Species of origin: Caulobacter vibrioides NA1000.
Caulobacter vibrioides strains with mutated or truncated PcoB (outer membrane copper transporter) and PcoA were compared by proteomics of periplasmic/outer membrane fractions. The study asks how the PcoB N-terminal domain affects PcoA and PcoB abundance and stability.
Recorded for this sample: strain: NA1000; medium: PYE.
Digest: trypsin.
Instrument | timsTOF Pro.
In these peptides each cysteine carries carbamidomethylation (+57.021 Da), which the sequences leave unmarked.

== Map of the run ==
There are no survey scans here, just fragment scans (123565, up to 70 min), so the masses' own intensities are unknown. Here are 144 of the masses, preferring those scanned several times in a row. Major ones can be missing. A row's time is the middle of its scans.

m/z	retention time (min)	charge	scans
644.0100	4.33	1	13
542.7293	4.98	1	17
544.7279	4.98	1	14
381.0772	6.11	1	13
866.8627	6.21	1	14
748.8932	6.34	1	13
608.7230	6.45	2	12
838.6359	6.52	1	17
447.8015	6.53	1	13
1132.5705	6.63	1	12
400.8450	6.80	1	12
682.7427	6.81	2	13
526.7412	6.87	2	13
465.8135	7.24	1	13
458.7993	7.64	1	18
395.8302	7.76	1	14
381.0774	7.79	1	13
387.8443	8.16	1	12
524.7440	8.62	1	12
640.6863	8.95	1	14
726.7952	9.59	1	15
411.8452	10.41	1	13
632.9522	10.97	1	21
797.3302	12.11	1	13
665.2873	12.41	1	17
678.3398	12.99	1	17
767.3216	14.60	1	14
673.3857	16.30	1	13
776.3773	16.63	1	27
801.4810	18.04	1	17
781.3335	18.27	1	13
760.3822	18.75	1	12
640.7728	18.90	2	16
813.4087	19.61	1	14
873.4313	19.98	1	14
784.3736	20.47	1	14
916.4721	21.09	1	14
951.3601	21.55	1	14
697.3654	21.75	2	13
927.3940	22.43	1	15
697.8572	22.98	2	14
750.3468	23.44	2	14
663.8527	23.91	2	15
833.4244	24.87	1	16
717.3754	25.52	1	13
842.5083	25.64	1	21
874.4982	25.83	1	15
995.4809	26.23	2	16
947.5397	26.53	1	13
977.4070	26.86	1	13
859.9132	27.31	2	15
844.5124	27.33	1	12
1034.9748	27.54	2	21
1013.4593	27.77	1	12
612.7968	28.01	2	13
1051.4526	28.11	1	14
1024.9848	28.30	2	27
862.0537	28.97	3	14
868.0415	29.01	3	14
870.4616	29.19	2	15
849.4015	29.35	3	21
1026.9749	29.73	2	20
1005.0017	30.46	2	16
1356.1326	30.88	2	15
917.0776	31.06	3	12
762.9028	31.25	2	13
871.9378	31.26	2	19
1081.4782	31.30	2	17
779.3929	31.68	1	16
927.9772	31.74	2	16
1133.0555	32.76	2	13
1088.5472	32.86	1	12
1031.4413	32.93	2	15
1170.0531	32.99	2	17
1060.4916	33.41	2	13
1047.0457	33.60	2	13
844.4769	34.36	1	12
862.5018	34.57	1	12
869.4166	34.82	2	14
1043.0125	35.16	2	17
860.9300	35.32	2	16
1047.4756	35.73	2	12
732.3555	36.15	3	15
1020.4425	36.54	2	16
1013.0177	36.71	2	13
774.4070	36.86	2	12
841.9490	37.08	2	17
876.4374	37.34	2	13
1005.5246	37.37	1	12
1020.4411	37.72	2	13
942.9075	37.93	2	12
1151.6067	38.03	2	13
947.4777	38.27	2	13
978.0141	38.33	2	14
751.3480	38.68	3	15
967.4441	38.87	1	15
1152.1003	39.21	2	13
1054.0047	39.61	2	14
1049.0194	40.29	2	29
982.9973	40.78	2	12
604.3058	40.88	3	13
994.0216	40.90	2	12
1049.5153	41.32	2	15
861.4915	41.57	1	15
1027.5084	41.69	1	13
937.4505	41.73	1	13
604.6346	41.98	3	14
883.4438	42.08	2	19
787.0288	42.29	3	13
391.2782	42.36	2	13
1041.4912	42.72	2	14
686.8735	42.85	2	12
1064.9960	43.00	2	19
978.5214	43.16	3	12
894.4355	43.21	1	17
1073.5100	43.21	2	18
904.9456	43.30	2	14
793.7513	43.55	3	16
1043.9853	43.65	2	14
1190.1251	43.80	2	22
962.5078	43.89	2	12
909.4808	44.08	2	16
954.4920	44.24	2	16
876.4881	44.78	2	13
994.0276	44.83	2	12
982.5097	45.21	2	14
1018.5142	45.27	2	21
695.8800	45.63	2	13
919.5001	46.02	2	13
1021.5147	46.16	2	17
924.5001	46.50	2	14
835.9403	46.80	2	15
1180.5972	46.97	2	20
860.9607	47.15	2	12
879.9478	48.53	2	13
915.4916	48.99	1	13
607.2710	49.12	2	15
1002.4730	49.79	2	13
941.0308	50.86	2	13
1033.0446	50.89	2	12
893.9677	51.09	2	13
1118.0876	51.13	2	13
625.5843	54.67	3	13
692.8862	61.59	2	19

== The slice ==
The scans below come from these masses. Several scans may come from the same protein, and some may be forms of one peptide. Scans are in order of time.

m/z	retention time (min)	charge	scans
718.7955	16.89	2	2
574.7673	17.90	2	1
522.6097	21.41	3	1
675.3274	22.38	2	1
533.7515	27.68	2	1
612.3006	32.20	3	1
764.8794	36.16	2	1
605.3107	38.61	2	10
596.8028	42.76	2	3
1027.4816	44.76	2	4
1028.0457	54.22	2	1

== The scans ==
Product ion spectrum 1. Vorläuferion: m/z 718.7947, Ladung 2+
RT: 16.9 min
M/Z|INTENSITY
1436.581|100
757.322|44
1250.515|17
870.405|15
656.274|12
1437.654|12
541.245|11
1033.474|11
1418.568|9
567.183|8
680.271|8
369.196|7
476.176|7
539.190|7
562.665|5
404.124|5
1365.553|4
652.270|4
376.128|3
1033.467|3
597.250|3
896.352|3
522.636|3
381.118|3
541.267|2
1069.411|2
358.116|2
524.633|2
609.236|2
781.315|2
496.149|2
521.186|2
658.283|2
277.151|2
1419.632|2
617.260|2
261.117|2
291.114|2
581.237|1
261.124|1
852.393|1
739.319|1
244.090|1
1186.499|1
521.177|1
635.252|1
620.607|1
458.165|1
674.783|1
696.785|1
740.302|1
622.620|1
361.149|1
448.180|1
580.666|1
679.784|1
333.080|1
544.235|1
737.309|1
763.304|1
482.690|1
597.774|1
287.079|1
Peak identities: 244.090 b3; 369.196 y3; 376.128 a4; 404.124 b4; 496.149 DGCY internal; 539.190 a5; 541.245 y5; 567.183 b5; 597.250 y10++; 617.260 y11-NH3++; 652.270 a6; 656.274 y6; 680.271 b6; 739.319 y7-H2O; 740.302 y7-NH3; 757.322 y7; 763.304 b7-H2O; 781.315 b7; 852.393 y8-H2O; 870.405 y8; 896.352 b8; 1033.467 y9; 1250.515 y11; 1365.553 y12; 1436.581 precursor
Likeliest peptide: ADGCYITDGDGHR
Confidence in the match: 0.99
Protein: Acetyl ornithine aminotransferase (CCNA_03233, A0A0H3CBV1)

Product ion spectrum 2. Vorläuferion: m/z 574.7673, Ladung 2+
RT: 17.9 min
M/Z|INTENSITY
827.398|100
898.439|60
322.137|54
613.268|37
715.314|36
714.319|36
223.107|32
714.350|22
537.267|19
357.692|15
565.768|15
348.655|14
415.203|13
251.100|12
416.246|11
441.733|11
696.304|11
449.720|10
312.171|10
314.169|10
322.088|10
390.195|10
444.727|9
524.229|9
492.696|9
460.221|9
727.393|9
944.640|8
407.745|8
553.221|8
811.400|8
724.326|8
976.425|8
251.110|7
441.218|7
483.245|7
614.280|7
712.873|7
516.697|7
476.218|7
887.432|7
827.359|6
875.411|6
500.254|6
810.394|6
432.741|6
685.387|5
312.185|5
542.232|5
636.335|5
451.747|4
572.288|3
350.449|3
Peak identities: 223.107 a2; 251.100 b2; 322.137 b3; 348.655 y6-H2O++; 441.218 y8-NH3++; 449.720 y8++; 524.229 y4-H2O; 542.232 y4; 565.768 precursor-H2O++; 613.268 y5; 696.304 y6-H2O; 714.319 y6; 827.398 y7; 898.439 y8
Likeliest peptide: SYALTADDHR
Confidence in the match: 0.99
Protein: SpsG-related polysaccharide biosynthesis protein (flmD, A0A0H3CDI2)

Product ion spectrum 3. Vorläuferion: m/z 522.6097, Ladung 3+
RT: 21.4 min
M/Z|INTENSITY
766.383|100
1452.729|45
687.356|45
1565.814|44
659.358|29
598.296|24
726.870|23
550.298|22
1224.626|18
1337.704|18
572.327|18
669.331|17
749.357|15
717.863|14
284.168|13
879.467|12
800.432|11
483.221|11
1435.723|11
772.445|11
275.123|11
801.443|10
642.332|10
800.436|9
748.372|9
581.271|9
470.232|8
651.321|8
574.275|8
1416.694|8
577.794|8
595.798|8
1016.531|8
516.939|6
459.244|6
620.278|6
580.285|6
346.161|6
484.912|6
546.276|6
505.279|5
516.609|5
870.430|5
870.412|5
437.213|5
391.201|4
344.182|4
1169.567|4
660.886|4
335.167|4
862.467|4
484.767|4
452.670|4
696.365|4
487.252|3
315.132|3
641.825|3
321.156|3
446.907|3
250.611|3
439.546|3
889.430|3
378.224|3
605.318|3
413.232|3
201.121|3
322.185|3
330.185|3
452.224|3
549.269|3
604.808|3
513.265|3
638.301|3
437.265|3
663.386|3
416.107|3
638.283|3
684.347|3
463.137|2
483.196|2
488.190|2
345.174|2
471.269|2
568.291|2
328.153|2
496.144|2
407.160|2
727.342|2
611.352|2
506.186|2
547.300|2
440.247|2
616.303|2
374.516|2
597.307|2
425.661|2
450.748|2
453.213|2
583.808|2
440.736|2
Peak identities: 201.121 a2; 275.123 HH internal; 284.168 y2; 315.132 QAD internal; 322.185 LAH internal; 335.167 y6++; 344.182 b6++; 346.161 AHH internal; 413.232 b4; 437.213 DLAH internal; 440.247 b8-H2O++; 452.224 y4-H2O; 453.213 y4-NH3; 459.244 LAHH internal; 470.232 y4; 483.221 PAQAD internal; 484.767 b9++; 484.912 y13+++; 516.609 precursor-H2O+++; 516.939 precursor-NH3+++; 550.298 b5; 568.291 y10-H2O++; 580.285 y5-H2O; 581.271 y5-NH3; 598.296 y5; 620.278 PAQADH internal; 641.825 b12++; 651.321 y6-H2O; 659.358 a6; 669.331 y6; 687.356 b6; 717.863 y13-H2O++; 726.870 y13++; 748.372 y7-H2O; 749.357 y7-NH3; 766.383 y7; 772.445 a7; 800.436 b7; 801.443 b7 iso1; 879.467 y8; 1016.531 y9; 1224.626 y11; 1337.704 y12; 1435.723 y13-NH3; 1452.729 y13; 1565.814 precursor
Likeliest peptide: LDLAHHLPAQADHK
Confidence in the match: 0.99
Protein: Acetyl ornithine aminotransferase (CCNA_03233, A0A0H3CBV1)

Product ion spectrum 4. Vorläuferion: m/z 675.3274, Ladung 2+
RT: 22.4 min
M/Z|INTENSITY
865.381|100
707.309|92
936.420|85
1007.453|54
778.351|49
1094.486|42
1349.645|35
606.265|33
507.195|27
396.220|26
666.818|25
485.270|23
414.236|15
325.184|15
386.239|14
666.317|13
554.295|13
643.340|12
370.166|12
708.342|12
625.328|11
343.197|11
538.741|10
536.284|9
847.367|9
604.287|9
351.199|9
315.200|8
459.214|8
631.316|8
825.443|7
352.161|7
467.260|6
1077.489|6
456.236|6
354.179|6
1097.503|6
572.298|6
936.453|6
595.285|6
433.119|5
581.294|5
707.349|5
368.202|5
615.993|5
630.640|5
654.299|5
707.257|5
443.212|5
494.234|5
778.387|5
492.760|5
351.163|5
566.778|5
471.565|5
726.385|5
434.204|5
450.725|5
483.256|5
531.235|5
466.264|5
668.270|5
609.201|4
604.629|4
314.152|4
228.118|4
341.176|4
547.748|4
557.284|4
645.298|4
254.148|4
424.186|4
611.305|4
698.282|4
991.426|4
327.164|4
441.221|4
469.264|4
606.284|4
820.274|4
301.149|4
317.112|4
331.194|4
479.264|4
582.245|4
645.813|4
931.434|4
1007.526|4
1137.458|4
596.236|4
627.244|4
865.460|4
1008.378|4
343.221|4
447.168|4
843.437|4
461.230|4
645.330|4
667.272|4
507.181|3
Peak identities: 301.149 AASA internal; 315.200 a4; 325.184 b4-H2O; 343.197 b4; 386.239 a5; 396.220 b5-H2O; 414.236 b5; 424.186 y8-H2O++; 467.260 b6-H2O; 485.270 b6; 507.195 y4; 538.741 y11-H2O++; 547.748 y11++; 554.295 b7-H2O; 572.298 b7; 595.285 y12-H2O++; 604.287 y12++; 606.265 y5; 625.328 b8-H2O; 643.340 b8; 666.317 precursor-H2O++; 666.818 precursor-NH3++; 707.309 y6; 726.385 b9-H2O; 778.351 y7; 825.443 b10-H2O; 847.367 y8-H2O; 865.381 y8; 936.420 y9; 1007.453 y10; 1094.486 y11; 1349.645 precursor
Likeliest peptide: AALSAASATVCDGR
Confidence in the match: 0.99
Protein: SpsG-related polysaccharide biosynthesis protein (flmD, A0A0H3CDI2)

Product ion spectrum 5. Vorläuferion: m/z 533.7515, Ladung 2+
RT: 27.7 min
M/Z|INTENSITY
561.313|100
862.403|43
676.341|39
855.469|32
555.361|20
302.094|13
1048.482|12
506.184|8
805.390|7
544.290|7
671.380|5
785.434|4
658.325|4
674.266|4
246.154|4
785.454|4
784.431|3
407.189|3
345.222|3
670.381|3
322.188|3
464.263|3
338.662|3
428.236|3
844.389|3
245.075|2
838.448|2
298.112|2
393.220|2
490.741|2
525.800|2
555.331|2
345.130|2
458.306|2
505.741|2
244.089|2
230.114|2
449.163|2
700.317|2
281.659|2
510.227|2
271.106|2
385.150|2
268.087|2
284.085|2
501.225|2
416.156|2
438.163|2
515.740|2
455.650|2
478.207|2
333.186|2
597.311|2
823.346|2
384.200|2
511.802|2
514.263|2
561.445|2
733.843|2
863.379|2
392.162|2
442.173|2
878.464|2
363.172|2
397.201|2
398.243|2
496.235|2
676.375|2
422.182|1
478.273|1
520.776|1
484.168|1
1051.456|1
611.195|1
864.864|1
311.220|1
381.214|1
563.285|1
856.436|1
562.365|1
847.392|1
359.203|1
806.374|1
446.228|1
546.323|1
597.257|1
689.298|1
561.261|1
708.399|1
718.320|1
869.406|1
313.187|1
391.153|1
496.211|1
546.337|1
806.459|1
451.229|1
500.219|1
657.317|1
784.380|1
Peak identities: 245.075 ED internal; 322.188 y2; 393.220 y3; 449.163 FGED internal; 464.263 y4; 496.235 y9-H2O++; 506.184 b5; 544.290 y5-NH3; 561.313 y5; 658.325 y6-H2O; 674.266 b7; 676.341 y6; 805.390 y7; 844.389 y8-H2O; 862.403 y8
Likeliest peptide: GFGEDPAAFR
Confidence in the match: 0.99
Protein: Acetyl ornithine aminotransferase (CCNA_03233, A0A0H3CBV1)

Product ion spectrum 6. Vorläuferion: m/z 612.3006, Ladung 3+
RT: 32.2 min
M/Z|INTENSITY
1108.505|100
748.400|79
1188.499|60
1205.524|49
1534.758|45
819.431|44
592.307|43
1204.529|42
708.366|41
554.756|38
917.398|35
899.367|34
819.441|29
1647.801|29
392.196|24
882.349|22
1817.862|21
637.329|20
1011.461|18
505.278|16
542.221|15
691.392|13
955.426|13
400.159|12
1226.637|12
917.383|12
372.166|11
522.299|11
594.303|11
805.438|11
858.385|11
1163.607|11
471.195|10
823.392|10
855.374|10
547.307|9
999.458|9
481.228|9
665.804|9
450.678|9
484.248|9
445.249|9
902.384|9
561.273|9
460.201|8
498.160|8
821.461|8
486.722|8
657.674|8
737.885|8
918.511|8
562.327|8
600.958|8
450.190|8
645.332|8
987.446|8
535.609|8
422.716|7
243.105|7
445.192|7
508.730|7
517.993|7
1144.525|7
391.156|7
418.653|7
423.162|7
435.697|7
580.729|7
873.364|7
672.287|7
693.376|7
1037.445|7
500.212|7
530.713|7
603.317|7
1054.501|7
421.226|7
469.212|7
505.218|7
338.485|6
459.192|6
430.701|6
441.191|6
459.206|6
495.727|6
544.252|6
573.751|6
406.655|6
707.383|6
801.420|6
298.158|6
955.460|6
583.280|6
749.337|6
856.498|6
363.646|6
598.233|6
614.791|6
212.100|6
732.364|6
Peak identities: 372.166 b3; 392.196 y4; 400.159 b7-NH3++; 450.190 b8-H2O++; 450.678 b8-NH3++; 459.192 b8++; 500.212 b9-NH3++; 505.278 y5; 508.730 b9++; 544.252 b10++; 592.307 y6; 665.804 b13++; 672.287 b5; 691.392 y7; 732.364 y15++; 748.400 y8; 801.420 y9-H2O; 819.441 y9; 899.367 b8-H2O; 917.383 b8; 918.511 y10; 1144.525 b11; 1163.607 y13; 1534.758 y16
Likeliest peptide: WNAYHGSTVAGVSLGGMK
Confidence in the match: 0.99
Protein: Acetyl ornithine aminotransferase (CCNA_03233, A0A0H3CBV1)
Looks chimeric with: NPGMDADLFSR, charge 2, m/z 611.78; its peaks: 212.100 b2; 522.299 y4; 637.329 y5; 708.366 y6; 823.392 y7; 1011.461 y9; 1108.505 y10

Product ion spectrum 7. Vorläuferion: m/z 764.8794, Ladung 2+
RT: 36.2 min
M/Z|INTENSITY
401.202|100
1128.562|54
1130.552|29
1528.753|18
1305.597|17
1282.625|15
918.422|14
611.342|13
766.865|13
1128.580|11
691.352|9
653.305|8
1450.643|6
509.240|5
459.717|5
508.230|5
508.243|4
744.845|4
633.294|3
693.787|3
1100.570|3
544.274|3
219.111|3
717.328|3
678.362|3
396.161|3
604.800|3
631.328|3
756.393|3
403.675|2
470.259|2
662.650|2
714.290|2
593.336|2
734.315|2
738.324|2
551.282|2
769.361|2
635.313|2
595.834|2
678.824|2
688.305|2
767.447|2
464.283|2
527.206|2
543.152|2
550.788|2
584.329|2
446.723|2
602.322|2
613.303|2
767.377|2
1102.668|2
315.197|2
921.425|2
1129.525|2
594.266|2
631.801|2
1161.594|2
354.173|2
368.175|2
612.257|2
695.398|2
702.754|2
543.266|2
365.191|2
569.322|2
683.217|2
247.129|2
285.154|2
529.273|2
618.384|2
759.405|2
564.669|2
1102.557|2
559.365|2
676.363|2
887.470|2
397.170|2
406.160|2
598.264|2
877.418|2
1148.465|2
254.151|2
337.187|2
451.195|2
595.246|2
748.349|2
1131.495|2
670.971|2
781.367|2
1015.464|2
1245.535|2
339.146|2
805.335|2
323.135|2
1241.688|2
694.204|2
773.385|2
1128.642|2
Peak identities: 247.129 y2; 254.151 PGV internal; 285.154 VQG internal; 365.191 HVQ internal; 368.175 MHV internal; 401.202 y4; 406.160 b3; 451.195 b8-NH3++; 459.717 b8++; 464.283 PIPGV internal; 508.243 b9++; 593.336 y6-H2O; 604.800 b11-NH3++; 611.342 y6; 613.303 b11++; 633.294 b5; 691.352 b13++; 805.335 b7; 918.422 b8; 1015.464 b9; 1100.570 a10; 1128.562 b10; 1282.625 b12; 1528.753 precursor
Likeliest peptide: HMHVQGDLPIPGVE
Confidence in the match: 0.99
Protein: Acetyl ornithine aminotransferase (CCNA_03233, A0A0H3CBV1)

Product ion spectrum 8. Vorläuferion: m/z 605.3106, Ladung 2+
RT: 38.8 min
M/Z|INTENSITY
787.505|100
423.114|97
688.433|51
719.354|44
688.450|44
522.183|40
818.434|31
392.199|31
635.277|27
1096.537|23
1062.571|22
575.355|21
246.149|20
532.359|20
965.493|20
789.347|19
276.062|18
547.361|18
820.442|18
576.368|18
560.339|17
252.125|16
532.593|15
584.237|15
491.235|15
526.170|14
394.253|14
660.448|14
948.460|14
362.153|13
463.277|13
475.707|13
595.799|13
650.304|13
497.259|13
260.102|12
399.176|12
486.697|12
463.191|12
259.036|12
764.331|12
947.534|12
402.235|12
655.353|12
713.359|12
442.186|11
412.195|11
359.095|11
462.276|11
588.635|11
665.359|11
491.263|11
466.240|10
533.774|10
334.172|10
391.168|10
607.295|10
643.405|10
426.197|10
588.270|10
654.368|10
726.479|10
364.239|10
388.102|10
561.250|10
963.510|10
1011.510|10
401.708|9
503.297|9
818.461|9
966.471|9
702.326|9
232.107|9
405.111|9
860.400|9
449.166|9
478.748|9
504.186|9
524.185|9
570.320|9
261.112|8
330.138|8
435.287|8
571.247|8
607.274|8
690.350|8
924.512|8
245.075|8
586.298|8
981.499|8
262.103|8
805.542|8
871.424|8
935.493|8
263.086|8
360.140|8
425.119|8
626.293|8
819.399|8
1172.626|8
Peak identities: 245.075 y2-H2O; 263.086 y2; 334.172 YGI internal; 394.253 b7++; 405.111 y3-H2O; 423.114 y3; 462.276 b4; 522.183 y4; 547.361 a5; 575.355 b5; 635.277 y5; 688.433 b6; 787.505 b7; 947.534 b8; 1062.571 b9
Likeliest peptide: KYGILLVCDE
Confidence in the match: 0.99
Protein: Acetyl ornithine aminotransferase (CCNA_03233, A0A0H3CBV1)

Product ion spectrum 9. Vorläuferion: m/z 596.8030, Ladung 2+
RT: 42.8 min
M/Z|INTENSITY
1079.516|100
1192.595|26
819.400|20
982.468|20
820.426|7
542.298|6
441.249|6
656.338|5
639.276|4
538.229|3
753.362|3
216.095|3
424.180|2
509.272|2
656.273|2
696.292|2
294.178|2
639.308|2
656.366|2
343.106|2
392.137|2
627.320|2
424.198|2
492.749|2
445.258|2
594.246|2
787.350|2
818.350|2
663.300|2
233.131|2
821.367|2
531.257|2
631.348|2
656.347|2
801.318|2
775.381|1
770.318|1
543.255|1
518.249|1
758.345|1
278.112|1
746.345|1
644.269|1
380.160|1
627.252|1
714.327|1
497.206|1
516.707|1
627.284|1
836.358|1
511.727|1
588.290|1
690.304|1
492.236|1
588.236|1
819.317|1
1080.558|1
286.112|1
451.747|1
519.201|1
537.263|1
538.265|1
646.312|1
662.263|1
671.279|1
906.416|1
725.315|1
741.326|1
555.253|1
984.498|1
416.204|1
Peak identities: 216.095 NT internal; 278.112 YN internal; 294.178 y2; 441.249 y3; 509.272 a4; 531.257 y8-H2O++; 537.263 b4; 538.229 PYYN internal; 542.298 y4; 588.290 precursor-NH3++; 639.276 PYYNT internal; 639.308 y5-NH3; 656.338 y5; 819.400 y6; 982.468 y7; 1079.516 y8; 1192.595 precursor
Likeliest peptide: LPYYNTFFK
Confidence in the match: 0.99
Protein: Acetyl ornithine aminotransferase (CCNA_03233, A0A0H3CBV1)

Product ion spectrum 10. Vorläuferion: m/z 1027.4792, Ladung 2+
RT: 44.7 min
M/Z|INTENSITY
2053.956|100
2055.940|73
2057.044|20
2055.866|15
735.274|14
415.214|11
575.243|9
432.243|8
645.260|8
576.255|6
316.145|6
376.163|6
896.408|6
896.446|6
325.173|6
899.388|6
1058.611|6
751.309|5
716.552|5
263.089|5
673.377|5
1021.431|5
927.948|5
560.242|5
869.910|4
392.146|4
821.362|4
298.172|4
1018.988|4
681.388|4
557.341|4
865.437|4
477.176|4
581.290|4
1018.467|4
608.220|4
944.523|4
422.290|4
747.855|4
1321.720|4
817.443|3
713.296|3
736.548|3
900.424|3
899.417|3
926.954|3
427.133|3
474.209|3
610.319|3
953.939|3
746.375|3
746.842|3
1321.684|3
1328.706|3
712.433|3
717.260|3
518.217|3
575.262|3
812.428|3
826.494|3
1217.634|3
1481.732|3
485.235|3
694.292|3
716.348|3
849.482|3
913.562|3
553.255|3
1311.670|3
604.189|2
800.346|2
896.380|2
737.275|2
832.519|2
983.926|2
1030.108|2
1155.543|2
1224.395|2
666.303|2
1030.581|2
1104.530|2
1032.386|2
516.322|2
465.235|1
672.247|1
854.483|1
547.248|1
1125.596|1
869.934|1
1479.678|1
Peak identities: 263.089 y2; 316.145 b3; 415.214 b4; 547.248 a5; 575.243 b5; 576.255 y5; 713.296 y6; 717.260 b6-H2O; 735.274 b6; 800.346 y7; 869.910 y15++; 896.446 b16++; 899.417 y8; 900.424 y8 iso1; 953.939 b17++; 1018.467 precursor-H2O++; 1018.988 precursor-NH3++; 1125.596 y10; 1155.543 b10; 2053.956 precursor
Likeliest peptide: DSIVCCPPLIVSHAEIDE
Confidence in the match: 0.99
Protein: Acetyl ornithine aminotransferase (CCNA_03233, A0A0H3CBV1)

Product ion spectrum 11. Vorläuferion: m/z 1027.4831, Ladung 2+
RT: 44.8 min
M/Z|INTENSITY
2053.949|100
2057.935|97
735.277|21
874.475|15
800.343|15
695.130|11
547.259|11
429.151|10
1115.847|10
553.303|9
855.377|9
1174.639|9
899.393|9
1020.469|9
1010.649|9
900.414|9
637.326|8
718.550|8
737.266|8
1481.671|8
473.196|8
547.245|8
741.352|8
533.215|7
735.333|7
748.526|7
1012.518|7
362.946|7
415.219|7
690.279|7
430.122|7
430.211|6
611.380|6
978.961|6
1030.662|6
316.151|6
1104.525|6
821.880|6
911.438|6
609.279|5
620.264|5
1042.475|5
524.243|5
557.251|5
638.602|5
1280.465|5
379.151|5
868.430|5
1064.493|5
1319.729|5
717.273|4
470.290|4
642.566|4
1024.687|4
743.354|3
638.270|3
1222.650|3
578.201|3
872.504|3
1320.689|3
Same precursor as scan 10 and at about the same time. Shared peaks include scan 10's b3, b4, b6 and y7.
Peak identities: 316.151 b3; 415.219 b4; 717.273 b6-H2O; 735.277 b6; 800.343 y7; 899.393 y8; 1042.475 b9; 1222.650 y11; 2053.949 precursor
Likeliest peptide: DSIVCCPPLIVSHAEIDE
Confidence in the match: 0.90
Protein: Acetyl ornithine aminotransferase (CCNA_03233, A0A0H3CBV1)

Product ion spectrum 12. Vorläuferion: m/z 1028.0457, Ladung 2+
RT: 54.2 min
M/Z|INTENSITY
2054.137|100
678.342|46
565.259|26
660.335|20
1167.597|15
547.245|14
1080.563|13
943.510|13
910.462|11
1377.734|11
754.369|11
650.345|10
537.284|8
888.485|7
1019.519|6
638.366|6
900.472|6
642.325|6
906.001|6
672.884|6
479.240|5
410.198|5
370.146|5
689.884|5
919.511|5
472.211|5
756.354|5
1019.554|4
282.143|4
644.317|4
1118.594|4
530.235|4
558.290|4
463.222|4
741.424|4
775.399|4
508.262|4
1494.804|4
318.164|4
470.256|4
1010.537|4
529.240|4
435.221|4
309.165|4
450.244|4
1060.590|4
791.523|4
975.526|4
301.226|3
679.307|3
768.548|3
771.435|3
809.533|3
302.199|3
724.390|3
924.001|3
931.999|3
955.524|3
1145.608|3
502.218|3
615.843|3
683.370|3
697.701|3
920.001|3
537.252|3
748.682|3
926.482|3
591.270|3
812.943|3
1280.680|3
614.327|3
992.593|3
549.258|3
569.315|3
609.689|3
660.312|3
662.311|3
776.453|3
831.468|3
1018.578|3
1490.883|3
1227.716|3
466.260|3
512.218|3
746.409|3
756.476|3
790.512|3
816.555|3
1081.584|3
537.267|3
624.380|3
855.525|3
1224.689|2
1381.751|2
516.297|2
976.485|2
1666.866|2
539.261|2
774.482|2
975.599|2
Peak identities: 318.164 y3; 537.267 a6; 547.245 b6-H2O; 565.259 b6; 650.345 a7; 660.335 b7-H2O; 678.342 b7; 754.369 y7; 775.399 b8; 888.485 b9; 910.462 y9; 1019.519 precursor-NH3++; 1080.563 y11; 1145.608 b12; 1167.597 y12; 1280.680 y13; 1377.734 y14
Likeliest peptide: GLSSGYLPISAVGVADHIVAE
Confidence in the match: 0.90
Protein: Acetyl ornithine aminotransferase (CCNA_03233, A0A0H3CBV1)

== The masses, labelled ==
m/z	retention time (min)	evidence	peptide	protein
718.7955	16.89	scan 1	ADGCYITDGDGHR	Acetyl ornithine aminotransferase (A0A0H3CBV1)
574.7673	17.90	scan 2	SYALTADDHR	flmD
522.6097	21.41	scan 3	LDLAHHLPAQADHK	Acetyl ornithine aminotransferase (A0A0H3CBV1)
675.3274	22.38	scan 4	AALSAASATVCDGR	flmD
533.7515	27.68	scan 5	GFGEDPAAFR	Acetyl ornithine aminotransferase (A0A0H3CBV1)
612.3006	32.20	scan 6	WNAYHGSTVAGVSLGGMK	Acetyl ornithine aminotransferase (A0A0H3CBV1)
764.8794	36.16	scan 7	HMHVQGDLPIPGVE	Acetyl ornithine aminotransferase (A0A0H3CBV1)
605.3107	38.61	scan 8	KYGILLVCDE	Acetyl ornithine aminotransferase (A0A0H3CBV1)
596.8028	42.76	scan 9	LPYYNTFFK	Acetyl ornithine aminotransferase (A0A0H3CBV1)
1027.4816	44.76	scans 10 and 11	DSIVCCPPLIVSHAEIDE	Acetyl ornithine aminotransferase (A0A0H3CBV1)
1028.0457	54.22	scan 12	GLSSGYLPISAVGVADHIVAE	Acetyl ornithine aminotransferase (A0A0H3CBV1)

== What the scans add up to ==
- Scans 1, 3, 5, 6, 7, 8, 9, 10, 11 and 12: 9 peptides of Acetyl ornithine aminotransferase (CCNA_03233, A0A0H3CBV1). These scans cover residues 16-29, 43-55, 86-94, 154-185, 196-205, 255-264, 293-313 and 425-442 of its 467 residues.
- Scans 2 and 4: 2 peptides of SpsG-related polysaccharide biosynthesis protein (flmD, A0A0H3CDI2). These scans cover residues 72-81 and 301-314 of its 329 residues.